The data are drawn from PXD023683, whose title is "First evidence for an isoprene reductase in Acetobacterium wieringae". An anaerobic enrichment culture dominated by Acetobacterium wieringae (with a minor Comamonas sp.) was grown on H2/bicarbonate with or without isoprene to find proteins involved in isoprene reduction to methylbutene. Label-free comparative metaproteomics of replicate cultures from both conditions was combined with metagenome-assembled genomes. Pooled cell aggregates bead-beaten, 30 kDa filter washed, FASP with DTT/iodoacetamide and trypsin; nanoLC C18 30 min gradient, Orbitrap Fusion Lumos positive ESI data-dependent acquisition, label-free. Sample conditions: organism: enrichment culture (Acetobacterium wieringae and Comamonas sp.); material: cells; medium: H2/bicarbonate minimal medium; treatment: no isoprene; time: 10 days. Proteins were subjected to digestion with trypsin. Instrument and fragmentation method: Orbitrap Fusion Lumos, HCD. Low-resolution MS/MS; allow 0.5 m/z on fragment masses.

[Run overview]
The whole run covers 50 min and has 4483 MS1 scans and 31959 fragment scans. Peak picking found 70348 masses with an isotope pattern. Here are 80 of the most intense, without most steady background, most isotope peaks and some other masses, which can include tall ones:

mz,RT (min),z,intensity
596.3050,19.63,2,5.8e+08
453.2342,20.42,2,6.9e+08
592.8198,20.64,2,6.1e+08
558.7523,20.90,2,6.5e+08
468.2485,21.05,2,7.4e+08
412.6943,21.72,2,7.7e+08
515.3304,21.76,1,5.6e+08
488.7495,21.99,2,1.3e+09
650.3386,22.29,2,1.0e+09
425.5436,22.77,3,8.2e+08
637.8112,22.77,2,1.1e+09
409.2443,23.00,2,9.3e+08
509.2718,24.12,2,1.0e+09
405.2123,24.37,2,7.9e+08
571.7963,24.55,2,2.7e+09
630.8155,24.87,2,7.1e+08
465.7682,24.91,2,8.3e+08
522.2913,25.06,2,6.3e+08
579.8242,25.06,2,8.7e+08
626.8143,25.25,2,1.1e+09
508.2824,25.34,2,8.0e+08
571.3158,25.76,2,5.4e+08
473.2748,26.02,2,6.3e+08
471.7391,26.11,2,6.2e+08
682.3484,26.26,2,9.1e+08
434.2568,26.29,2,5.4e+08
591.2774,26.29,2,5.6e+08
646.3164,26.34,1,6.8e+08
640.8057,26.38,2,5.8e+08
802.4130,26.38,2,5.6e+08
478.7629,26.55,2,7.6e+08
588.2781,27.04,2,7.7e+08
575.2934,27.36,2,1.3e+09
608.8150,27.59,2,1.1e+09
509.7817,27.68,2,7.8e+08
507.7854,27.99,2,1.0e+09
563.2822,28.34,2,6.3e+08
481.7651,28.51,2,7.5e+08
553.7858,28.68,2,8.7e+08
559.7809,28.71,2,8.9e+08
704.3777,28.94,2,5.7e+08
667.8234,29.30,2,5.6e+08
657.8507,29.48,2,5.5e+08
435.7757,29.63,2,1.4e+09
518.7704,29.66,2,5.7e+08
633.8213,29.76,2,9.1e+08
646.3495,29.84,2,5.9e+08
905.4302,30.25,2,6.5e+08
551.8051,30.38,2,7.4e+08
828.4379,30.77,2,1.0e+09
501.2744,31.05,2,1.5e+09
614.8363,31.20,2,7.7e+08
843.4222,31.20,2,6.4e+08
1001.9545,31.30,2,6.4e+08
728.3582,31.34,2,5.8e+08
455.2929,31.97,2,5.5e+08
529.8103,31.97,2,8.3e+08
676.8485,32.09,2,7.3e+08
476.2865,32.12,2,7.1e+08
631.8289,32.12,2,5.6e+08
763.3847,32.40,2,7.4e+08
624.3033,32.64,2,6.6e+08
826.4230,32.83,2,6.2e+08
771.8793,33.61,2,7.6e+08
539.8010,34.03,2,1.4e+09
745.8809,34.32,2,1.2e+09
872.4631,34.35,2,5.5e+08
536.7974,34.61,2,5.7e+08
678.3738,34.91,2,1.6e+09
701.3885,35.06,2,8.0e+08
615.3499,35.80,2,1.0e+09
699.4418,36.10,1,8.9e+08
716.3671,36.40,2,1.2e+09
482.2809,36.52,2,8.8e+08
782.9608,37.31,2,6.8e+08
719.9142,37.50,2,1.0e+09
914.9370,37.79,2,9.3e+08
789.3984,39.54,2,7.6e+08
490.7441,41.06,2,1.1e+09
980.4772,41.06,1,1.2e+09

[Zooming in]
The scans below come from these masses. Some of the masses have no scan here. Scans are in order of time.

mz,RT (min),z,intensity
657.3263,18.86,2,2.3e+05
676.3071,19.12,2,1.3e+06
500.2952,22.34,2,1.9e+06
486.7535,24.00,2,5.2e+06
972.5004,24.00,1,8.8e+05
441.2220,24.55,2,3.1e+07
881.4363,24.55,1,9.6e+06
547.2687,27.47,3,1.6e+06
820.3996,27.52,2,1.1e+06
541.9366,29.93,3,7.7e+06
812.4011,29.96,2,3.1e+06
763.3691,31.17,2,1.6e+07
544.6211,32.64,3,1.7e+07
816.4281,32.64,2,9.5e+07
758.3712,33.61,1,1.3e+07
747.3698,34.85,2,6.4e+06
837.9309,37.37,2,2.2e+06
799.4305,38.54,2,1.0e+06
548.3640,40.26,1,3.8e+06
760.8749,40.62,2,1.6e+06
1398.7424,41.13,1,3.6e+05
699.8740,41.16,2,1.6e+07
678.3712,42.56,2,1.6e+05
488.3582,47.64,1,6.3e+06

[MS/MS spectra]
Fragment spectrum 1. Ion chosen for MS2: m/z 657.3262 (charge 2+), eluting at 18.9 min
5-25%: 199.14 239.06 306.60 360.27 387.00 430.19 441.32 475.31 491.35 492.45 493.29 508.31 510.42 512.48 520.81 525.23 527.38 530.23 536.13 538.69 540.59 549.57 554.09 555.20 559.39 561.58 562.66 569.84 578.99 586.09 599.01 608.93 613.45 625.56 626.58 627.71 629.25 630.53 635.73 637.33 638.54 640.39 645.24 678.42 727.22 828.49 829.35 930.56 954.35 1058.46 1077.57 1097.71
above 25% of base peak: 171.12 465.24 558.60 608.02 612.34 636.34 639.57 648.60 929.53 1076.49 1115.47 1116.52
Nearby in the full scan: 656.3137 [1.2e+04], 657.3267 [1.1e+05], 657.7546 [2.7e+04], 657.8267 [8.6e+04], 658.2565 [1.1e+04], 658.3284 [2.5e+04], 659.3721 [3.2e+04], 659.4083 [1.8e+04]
Fragment annotation:
171.12	a2
199.14	b2
360.27	y3
465.24	y8++
475.31	y4
558.60	y10++
608.02	y11++
612.34	y5
648.60	precursor-H2O++
727.22	y6
828.49	y7
929.53	y8
930.56	y8 isotope
954.35	b9
1058.46	y9
1115.47	y10
1116.52	y10 isotope
Candidates:
1) VVGETTDHDGKR [0.99]

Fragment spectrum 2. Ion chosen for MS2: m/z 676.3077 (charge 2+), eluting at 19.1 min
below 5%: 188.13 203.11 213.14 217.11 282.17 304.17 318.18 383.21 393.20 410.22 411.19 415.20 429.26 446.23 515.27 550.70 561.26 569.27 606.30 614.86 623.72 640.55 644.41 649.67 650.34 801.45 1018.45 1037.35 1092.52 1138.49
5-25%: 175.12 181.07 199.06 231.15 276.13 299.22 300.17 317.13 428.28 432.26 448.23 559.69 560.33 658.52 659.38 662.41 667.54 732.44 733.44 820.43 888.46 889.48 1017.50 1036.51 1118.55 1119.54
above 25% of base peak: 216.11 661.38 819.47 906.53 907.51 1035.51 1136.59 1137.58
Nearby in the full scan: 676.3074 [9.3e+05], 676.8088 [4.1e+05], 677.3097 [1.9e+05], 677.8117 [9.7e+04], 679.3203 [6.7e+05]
Fragment annotation:
175.12	y1
188.13	a2
199.06	b2-NH3
216.11	b2
299.22	b3-H2O
304.17	y2
317.13	b3
410.22	y7++
415.20	y3-NH3
428.28	b4-H2O
432.26	y3
446.23	b4
515.27	b5-H2O
560.33	y4
561.26	y4 isotope
644.41	y5-NH3
661.38	y5
662.41	y5 isotope
667.54	precursor-H2O++
732.44	y6
733.44	y6 isotope
801.45	y7-H2O
819.47	y7
820.43	y7 isotope
888.46	y8-H2O
906.53	y8
907.51	y8 isotope
1017.50	y9-H2O
1035.51	y9
1036.51	y9 isotope
1118.55	y10-H2O
1136.59	y10
1137.58	y10 isotope
Candidates:
1) SQTESSATQQER [0.99]

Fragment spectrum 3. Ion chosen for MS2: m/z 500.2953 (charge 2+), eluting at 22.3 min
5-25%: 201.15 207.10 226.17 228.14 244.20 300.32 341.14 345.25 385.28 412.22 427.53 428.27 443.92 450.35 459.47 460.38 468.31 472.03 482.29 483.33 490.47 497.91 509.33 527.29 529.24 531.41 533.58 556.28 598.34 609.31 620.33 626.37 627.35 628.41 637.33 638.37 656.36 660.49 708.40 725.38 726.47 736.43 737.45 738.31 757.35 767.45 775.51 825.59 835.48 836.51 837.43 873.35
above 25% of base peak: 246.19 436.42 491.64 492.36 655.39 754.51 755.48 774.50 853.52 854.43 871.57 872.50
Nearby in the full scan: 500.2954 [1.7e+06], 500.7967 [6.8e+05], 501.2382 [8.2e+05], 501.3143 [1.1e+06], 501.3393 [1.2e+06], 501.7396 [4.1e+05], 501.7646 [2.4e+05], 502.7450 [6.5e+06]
Fragment annotation:
226.17	b2
228.14	y2-H2O
246.19	y2
345.25	y3
427.53	b8++ or y8-H2O++
436.42	y8++
491.64	precursor-H2O++
531.41	y5
556.28	b5
637.33	b6-H2O
638.37	b6-NH3
655.39	b6
656.36	b6 isotope
660.49	y6
736.43	b7-H2O
737.45	b7-NH3
738.31	b7-NH3 isotope
754.51	b7
755.48	b7 isotope
774.50	y7
775.51	y7 isotope
835.48	b8-H2O
836.51	b8-NH3
837.43	b8-NH3 isotope
853.52	b8
871.57	y8
872.50	y8 isotope
Candidates:
1) KPNESVVVK [0.99]

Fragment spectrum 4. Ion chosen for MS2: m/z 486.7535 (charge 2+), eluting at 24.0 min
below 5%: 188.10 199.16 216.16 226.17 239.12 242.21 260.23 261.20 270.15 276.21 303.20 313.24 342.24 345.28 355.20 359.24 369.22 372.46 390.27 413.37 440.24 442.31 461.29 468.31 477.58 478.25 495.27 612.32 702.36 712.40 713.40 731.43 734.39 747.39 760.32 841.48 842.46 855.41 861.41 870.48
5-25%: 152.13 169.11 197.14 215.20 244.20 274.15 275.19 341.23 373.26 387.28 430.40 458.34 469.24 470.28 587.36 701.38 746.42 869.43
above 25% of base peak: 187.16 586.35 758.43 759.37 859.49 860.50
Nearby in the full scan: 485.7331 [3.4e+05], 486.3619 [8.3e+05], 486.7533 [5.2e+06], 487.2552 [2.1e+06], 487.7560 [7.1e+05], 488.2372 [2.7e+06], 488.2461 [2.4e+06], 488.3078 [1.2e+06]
Fragment annotation:
187.16	a2
197.14	b2-H2O
215.20	b2
275.19	y3
359.24	a4
369.22	b4-H2O
373.26	y4-NH3
387.28	b4
390.27	y4
458.34	a5
468.31	b5-H2O
469.24	y5-H2O or b5-NH3
586.35	y6
587.36	y6 isotope
701.38	y7
702.36	y7 isotope
758.43	y8
759.37	y8 isotope
841.48	y9-H2O
859.49	y9
860.50	y9 isotope
Candidates:
1) LTGDVPDGAK [0.99]

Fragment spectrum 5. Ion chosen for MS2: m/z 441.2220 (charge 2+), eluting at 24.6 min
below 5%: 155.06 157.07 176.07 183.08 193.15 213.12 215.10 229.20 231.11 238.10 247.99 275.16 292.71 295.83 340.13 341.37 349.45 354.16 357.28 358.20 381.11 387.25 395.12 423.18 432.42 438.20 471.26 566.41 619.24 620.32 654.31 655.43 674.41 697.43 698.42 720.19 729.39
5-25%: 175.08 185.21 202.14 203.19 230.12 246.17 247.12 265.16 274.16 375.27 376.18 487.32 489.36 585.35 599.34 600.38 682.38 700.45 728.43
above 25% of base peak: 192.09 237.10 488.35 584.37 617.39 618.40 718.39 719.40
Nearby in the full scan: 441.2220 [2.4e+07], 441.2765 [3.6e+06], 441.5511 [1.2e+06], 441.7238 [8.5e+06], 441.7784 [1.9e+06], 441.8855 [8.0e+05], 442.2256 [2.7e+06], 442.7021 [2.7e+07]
Fragment annotation:
175.08	y1
229.20	y2-NH3
237.10	a2
246.17	y2
265.16	b2
357.28	y3-H2O
375.27	y3
471.26	y4-NH3
488.35	y4
489.36	y4 isotope
599.34	y5-H2O
617.39	y5
618.40	y5 isotope
700.45	y6-H2O
718.39	y6
719.40	y6 isotope
Candidates:
1) YTELEAR [0.99]

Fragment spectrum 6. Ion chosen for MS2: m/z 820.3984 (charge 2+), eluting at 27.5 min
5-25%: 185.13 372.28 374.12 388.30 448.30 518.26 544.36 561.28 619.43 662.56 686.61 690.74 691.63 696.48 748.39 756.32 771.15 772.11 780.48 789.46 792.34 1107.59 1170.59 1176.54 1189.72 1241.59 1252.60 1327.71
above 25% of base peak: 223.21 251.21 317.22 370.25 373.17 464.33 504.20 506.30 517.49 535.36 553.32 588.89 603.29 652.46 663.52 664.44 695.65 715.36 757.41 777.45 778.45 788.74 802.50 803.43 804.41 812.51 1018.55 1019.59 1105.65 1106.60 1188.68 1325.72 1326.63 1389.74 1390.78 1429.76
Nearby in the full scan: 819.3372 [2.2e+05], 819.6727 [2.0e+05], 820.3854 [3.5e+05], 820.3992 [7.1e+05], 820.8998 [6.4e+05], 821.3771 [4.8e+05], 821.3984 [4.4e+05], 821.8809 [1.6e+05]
Fragment annotation:
223.21	a2
251.21	b2
317.22	y3
370.25	b3-H2O
388.30	b3
464.33	y4
535.36	b4 or y5
544.36	y11-H2O++ or b10-H2O++
553.32	y11++ or b10++
588.89	b11++
662.56	b12++
663.52	y7
664.44	y7 isotope
686.61	y13-H2O++
695.65	y13++
792.34	y8
1018.55	y10
1019.59	y10 isotope
1105.65	y11
1106.60	y11 isotope
1176.54	b11
1252.60	y12
1389.74	y13
1390.78	y13 isotope
Candidates:
1) HIHM(+15.99)SPEEGAAFGLK [0.99]

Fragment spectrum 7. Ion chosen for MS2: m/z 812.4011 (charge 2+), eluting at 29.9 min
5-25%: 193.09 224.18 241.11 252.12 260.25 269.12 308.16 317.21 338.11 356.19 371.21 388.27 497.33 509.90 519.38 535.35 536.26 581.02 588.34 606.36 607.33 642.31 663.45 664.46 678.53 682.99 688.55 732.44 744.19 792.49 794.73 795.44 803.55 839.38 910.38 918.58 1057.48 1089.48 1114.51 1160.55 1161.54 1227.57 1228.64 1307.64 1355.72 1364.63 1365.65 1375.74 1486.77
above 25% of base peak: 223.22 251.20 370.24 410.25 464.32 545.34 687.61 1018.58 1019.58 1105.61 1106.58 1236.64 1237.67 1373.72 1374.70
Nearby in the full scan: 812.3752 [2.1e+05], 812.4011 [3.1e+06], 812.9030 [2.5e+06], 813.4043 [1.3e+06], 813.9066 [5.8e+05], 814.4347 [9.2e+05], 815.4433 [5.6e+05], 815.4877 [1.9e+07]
Compared with scan 6, this peptide measures about 15.99 Da lighter. Shared peaks include that scan's b2, b3, y3, y4, y7, y8, y10 and y11. Moved by the same mass, divided by the ion's charge: scan 6's b11 to 1160.55, b11++ to 581.02, y12 to 1236.64, y13 to 1373.72, y13++ to 687.61.
Fragment annotation:
223.22	a2
251.20	b2
260.25	y2
317.21	y3
370.24	b3-H2O
371.21	b3-H2O isotope
388.27	b3
464.32	y4
509.90	y10++ or b9++
519.38	b4
535.35	y5
536.26	y5 isotope
545.34	b10++
581.02	b11++
588.34	b5-H2O
606.36	b5 or y6
663.45	y7
664.46	y7 isotope
678.53	y13-H2O++
682.99	b13++
687.61	y13++
744.19	y14++
792.49	y8
803.55	precursor-H2O++
1018.58	y10
1019.58	y10 isotope
1089.48	b10
1105.61	y11
1106.58	y11 isotope
1160.55	b11
1161.54	b11 isotope
1236.64	y12
1237.67	y12 isotope
1307.64	b12
1355.72	y13-H2O
1364.63	b13
1365.65	b13 isotope
1373.72	y13
1374.70	y13 isotope
1486.77	y14
Candidates:
1) HIHMSPEEGAAFGLK [0.99]

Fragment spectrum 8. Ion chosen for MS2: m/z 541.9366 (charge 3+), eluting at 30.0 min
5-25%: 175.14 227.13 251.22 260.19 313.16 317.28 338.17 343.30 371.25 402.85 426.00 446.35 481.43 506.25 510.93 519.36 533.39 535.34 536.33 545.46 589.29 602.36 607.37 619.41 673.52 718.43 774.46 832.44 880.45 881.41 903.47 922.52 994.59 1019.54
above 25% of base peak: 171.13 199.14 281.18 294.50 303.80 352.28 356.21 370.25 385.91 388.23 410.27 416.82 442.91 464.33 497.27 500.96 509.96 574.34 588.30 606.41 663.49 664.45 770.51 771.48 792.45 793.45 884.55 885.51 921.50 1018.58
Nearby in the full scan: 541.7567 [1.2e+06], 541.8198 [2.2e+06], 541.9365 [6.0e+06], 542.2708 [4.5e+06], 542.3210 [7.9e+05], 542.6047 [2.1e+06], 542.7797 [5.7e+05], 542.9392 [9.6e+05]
The same neutral mass as scan 7, at another charge and at about the same time. Shared peaks include that scan's b4, b10++, y3, y4, y5, y7, y8 and y10.
Fragment annotation:
251.22	b2
260.19	y2 or b4++
303.80	b5++ or y6++
317.28	y3
352.28	b6++
370.25	b3-H2O
371.25	b3-H2O isotope
388.23	b3
416.82	b7++
446.35	y4-H2O
464.33	y4
481.43	b8++
500.96	b9-H2O++ or y10-H2O++
509.96	y10++ or b9++
519.36	b4
535.34	y5
545.46	b10++
588.30	b5-H2O or y6-H2O
606.41	y6
607.37	y6 isotope
663.49	y7
664.45	y7 isotope
774.46	y8-H2O
792.45	y8
793.45	y8 isotope
832.44	b7
903.47	y9-H2O
921.50	y9
922.52	y9 isotope
1018.58	y10
1019.54	y10 isotope
Candidates:
1) HIHMSPEEGAAFGLK [0.99]

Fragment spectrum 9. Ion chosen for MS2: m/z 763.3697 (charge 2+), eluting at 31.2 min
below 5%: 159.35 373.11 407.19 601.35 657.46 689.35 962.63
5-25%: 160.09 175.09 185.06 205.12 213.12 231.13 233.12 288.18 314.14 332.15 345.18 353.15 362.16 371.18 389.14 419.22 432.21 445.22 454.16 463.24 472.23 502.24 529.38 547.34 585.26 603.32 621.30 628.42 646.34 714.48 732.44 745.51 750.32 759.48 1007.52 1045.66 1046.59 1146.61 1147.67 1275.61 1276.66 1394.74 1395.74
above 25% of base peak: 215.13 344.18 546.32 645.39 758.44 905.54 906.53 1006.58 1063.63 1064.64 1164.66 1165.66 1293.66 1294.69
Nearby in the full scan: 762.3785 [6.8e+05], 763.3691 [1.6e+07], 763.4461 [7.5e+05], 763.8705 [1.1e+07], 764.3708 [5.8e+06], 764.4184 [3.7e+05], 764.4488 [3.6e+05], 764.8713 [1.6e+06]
Fragment annotation:
175.09	y1
205.12	a2
215.13	b2-H2O
233.12	b2
344.18	b3-H2O
362.16	b3
432.21	y4
445.22	b4-H2O
463.24	b4
502.24	b5-H2O
529.38	y5-NH3
546.32	y5
547.34	y5 isotope
603.32	b6-H2O
621.30	b6
628.42	y6-NH3
645.39	y6
646.34	y6 isotope
750.32	b7-H2O
758.44	y7
759.48	y7 isotope
905.54	y8
906.53	y8 isotope
962.63	b9-H2O
1006.58	y9
1007.52	y9 isotope
1045.66	y10-H2O
1063.63	y10
1064.64	y10 isotope
1146.61	y11-H2O
1164.66	y11
1165.66	y11 isotope
1275.61	y12-H2O
1293.66	y12
1294.69	y12 isotope
1394.74	y13
1395.74	y13 isotope
Candidates:
1) MTETGTFIVNGAER [0.99]

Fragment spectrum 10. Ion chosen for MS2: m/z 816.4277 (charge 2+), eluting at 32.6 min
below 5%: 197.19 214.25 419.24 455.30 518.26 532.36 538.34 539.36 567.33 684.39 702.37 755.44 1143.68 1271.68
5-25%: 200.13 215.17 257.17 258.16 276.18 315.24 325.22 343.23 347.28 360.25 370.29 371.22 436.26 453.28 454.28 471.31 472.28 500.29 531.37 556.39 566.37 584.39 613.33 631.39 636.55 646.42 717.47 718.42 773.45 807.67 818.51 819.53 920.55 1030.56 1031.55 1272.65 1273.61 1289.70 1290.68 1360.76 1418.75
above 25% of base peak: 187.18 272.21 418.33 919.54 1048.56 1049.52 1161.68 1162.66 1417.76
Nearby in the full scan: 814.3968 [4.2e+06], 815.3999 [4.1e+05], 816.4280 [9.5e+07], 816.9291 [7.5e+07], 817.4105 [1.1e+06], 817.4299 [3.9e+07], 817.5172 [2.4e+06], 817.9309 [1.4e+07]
Fragment annotation:
187.18	a2
197.19	b2-H2O
215.17	b2
272.21	b3
276.18	y2
315.24	a4
325.22	b4-H2O
343.23	b4
347.28	y3
418.33	y4
419.24	y4 isotope
453.28	b5-H2O
471.31	b5
531.37	y5
532.36	y5 isotope
556.39	a6
566.37	b6-H2O
584.39	b6
636.55	y12-H2O++
646.42	y6
717.47	y7
718.42	y7 isotope
807.67	precursor-H2O++
818.51	y8
819.53	y8 isotope
919.54	y9
920.55	y9 isotope
1030.56	y10-H2O
1048.56	y10
1049.52	y10 isotope
1143.68	y11-H2O
1161.68	y11
1162.66	y11 isotope
1271.68	y12-H2O
1272.65	y12-NH3
1273.61	y12-NH3 isotope
1289.70	y12
1290.68	y12 isotope
1360.76	y13
1417.76	y14
1418.75	y14 isotope
Candidates:
1) TLGAQIETTADIAAEK [0.99]

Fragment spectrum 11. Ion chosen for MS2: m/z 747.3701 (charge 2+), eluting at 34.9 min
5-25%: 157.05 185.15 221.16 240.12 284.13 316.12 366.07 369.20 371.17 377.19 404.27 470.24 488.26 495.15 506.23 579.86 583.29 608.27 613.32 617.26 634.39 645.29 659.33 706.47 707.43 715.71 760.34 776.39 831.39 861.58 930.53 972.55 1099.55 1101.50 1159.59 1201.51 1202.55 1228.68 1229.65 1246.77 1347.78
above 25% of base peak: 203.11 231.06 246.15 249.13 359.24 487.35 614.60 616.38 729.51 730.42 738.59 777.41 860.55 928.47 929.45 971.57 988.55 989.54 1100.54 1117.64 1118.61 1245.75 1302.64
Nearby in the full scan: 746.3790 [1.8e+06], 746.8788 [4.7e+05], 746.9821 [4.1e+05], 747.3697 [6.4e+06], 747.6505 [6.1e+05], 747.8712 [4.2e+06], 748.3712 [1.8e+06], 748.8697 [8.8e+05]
Fragment annotation:
221.16	a2
231.06	b2-H2O
246.15	y2
249.13	b2
359.24	y3
377.19	b3
470.24	y4-NH3
487.35	y4
506.23	b4
616.38	y5
634.39	b5
729.51	y6
730.42	y6 isotope
738.59	precursor-H2O++
860.55	y7
861.58	y7 isotope
971.57	y8-NH3
972.55	y8-NH3 isotope
988.55	y8
989.54	y8 isotope
1117.64	y9
1118.61	y9 isotope
1228.68	y10-NH3
1229.65	y10-NH3 isotope
1245.75	y10
1246.77	y10 isotope
1347.78	b11
Candidates:
1) M(+15.99)TQEQMLEQIVK [0.99]

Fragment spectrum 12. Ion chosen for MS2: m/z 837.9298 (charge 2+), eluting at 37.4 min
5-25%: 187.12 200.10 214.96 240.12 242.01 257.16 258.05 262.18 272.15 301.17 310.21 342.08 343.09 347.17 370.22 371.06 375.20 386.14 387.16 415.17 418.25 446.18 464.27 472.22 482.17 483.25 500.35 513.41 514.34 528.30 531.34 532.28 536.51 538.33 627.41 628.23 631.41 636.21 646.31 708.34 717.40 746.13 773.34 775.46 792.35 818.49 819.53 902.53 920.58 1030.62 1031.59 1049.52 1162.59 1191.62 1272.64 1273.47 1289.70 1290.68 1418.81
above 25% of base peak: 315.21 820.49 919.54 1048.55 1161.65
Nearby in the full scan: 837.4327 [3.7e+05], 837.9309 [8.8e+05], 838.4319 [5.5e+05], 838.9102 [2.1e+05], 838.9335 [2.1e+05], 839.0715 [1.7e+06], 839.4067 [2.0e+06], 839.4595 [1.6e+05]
Against scan 10, this peptide measures about 43.00 Da heavier. The peaks in common include scan 10's y5, y6, y7, y8, y9, y10, y11 and y12. Moved by the same mass: scan 10's b3 to 315.21, b4 to 386.14, b5 to 514.34, b6 to 627.41.
Fragment annotation:
240.12	b2-H2O
315.21	b3
347.17	y3
386.14	b4
418.25	y4
513.41	y5-H2O
514.34	b5
531.34	y5
532.28	y5 isotope
627.41	b6
646.31	y6
717.40	y7
818.49	y8
902.53	y9-NH3
919.54	y9
920.58	y9 isotope
1030.62	y10-H2O
1048.55	y10
1049.52	y10 isotope
1161.65	y11
1162.59	y11 isotope
1272.64	y12-NH3
1273.47	y12-NH3 isotope
1289.70	y12
1290.68	y12 isotope
Candidates:
1) (+43.01)-TLGAQIETTADIAAEK [0.90]

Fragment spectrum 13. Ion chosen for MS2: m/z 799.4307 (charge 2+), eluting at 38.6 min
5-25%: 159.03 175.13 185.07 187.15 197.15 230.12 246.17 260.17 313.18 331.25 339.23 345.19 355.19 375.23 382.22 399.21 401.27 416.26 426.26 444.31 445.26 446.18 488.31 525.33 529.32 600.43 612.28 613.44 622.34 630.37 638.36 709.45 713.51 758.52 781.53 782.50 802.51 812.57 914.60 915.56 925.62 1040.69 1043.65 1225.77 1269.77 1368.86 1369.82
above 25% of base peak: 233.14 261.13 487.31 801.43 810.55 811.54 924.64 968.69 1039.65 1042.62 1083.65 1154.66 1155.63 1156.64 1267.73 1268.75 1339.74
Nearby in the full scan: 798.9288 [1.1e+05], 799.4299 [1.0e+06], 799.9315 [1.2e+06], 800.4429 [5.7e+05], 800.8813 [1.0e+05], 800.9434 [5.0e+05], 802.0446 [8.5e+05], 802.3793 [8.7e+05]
Fragment annotation:
159.03	b2
175.13	y1
230.12	b3
246.17	y2
313.18	b4-H2O
331.25	b4
345.19	y3
399.21	y4-NH3
416.26	y4
426.26	b5-H2O
444.31	b5
487.31	y5
488.31	y5 isotope
600.43	y6
713.51	y7
810.55	y8
811.54	y8 isotope
924.64	y9
925.62	y9 isotope
1039.65	y10
1040.69	y10 isotope
1083.65	a11
1154.66	y11
1155.63	y11 isotope
1267.73	y12
1268.75	y12 isotope
1368.86	y13
1369.82	y13 isotope
Candidates:
1) SAATLDDNPLIAAVAR [0.99]

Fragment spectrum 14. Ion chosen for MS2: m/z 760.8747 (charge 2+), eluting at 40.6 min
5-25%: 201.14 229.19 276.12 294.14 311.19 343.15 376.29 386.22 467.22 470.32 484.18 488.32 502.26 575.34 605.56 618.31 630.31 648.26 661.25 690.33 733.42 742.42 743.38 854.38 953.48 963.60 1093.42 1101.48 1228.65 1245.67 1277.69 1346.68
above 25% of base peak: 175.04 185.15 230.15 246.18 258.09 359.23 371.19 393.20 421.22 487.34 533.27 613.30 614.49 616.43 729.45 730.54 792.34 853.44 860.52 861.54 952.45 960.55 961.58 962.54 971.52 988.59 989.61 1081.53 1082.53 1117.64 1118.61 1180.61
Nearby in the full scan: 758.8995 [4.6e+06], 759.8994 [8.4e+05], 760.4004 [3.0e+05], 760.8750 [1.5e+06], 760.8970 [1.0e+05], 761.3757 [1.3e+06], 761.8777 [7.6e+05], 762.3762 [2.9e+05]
Relative to scan 11, the neutral mass is about 27.01 Da heavier. Shared peaks include scan 11's y3, y4, y5, y6, y7, y8, y9 and y10. Moved by the same mass: that scan's b2 to 276.12, b4 to 533.27, b5 to 661.25.
Fragment annotation:
175.04	b1
229.19	y2-NH3
246.18	y2
258.09	b2-H2O
276.12	b2
359.23	y3
376.29	a3
386.22	b3-H2O
470.32	y4-NH3
487.34	y4
488.32	y4 isotope
533.27	b4
616.43	y5
661.25	b5
729.45	y6
730.54	y6 isotope
792.34	b6
860.52	y7
861.54	y7 isotope
988.59	y8
989.61	y8 isotope
1117.64	y9
1118.61	y9 isotope
1228.65	y10-NH3
1245.67	y10
1346.68	y11
Candidates:
1) (+43.01)-MTQEQMLEQIVK [0.85]

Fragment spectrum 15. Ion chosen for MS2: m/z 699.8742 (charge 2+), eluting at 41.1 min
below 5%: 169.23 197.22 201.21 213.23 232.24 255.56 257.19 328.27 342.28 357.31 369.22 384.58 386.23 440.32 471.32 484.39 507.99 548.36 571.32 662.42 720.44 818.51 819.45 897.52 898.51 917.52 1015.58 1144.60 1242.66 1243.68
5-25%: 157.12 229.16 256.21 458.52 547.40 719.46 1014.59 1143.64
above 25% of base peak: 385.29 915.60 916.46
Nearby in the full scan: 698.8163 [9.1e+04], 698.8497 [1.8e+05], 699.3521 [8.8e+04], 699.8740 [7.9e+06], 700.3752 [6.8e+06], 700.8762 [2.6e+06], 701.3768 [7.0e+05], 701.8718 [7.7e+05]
Fragment annotation:
157.12	b1
232.24	y2
256.21	b2
328.27	y3-NH3
357.31	a3
385.29	b3
386.23	b3 isotope
484.39	b4
547.40	y5
548.36	y5 isotope
818.51	y8
819.45	y8 isotope
897.52	y9-H2O
898.51	y9-NH3
915.60	y9
916.46	y9 isotope
1014.59	y10
1015.58	y10 isotope
1143.64	y11
1144.60	y11 isotope
1242.66	y12
1243.68	y12 isotope
Candidates:
1) (+43.01)-IVEVPVGDAMIGR [0.85]

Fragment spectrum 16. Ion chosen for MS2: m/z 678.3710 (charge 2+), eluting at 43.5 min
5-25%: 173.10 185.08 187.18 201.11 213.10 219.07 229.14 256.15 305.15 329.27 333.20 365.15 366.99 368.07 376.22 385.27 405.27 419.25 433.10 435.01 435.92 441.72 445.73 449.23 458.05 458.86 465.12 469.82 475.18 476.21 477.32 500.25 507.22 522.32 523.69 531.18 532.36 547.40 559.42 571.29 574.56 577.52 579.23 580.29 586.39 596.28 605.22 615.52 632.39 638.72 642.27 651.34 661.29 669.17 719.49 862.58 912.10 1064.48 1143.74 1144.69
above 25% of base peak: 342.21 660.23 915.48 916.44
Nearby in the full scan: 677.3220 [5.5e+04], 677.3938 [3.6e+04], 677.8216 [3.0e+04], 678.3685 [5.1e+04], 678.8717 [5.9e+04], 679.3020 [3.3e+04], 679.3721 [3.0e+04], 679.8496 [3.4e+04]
Relative to scan 15, the neutral mass is about 43.01 Da lighter. Recurring here: that scan's y5, y9 and y11. Shifted by that mass: scan 15's b2 to 213.10, b3 to 342.21.
Fragment annotation:
185.08	a2
213.10	b2
342.21	b3
547.40	y5
719.49	y7
862.58	b9-H2O
915.48	y9
916.44	y9 isotope
1143.74	y11
1144.69	y11 isotope
Candidates:
1) IVEVPVGDAMIGR [0.99]

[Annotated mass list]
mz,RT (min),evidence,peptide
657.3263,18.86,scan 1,VVGETTDHDGKR
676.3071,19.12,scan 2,SQTESSATQQER
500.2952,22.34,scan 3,KPNESVVVK
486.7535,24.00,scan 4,LTGDVPDGAK
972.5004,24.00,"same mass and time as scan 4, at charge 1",LTGDVPDGAK
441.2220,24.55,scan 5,YTELEAR
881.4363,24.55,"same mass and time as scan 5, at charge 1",YTELEAR
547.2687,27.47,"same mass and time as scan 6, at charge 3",HIHM(+15.99)SPEEGAAFGLK
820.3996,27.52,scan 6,HIHM(+15.99)SPEEGAAFGLK
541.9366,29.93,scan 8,HIHMSPEEGAAFGLK
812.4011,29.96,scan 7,HIHMSPEEGAAFGLK
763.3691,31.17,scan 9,MTETGTFIVNGAER
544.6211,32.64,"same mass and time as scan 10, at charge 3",TLGAQIETTADIAAEK
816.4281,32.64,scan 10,TLGAQIETTADIAAEK
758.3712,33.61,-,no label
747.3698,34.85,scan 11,M(+15.99)TQEQMLEQIVK
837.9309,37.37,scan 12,(+43.01)-TLGAQIETTADIAAEK
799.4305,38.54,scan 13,SAATLDDNPLIAAVAR
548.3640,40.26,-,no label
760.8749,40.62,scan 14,(+43.01)-MTQEQMLEQIVK
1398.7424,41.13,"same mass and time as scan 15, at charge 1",(+43.01)-IVEVPVGDAMIGR
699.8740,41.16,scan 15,(+43.01)-IVEVPVGDAMIGR
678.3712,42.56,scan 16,IVEVPVGDAMIGR
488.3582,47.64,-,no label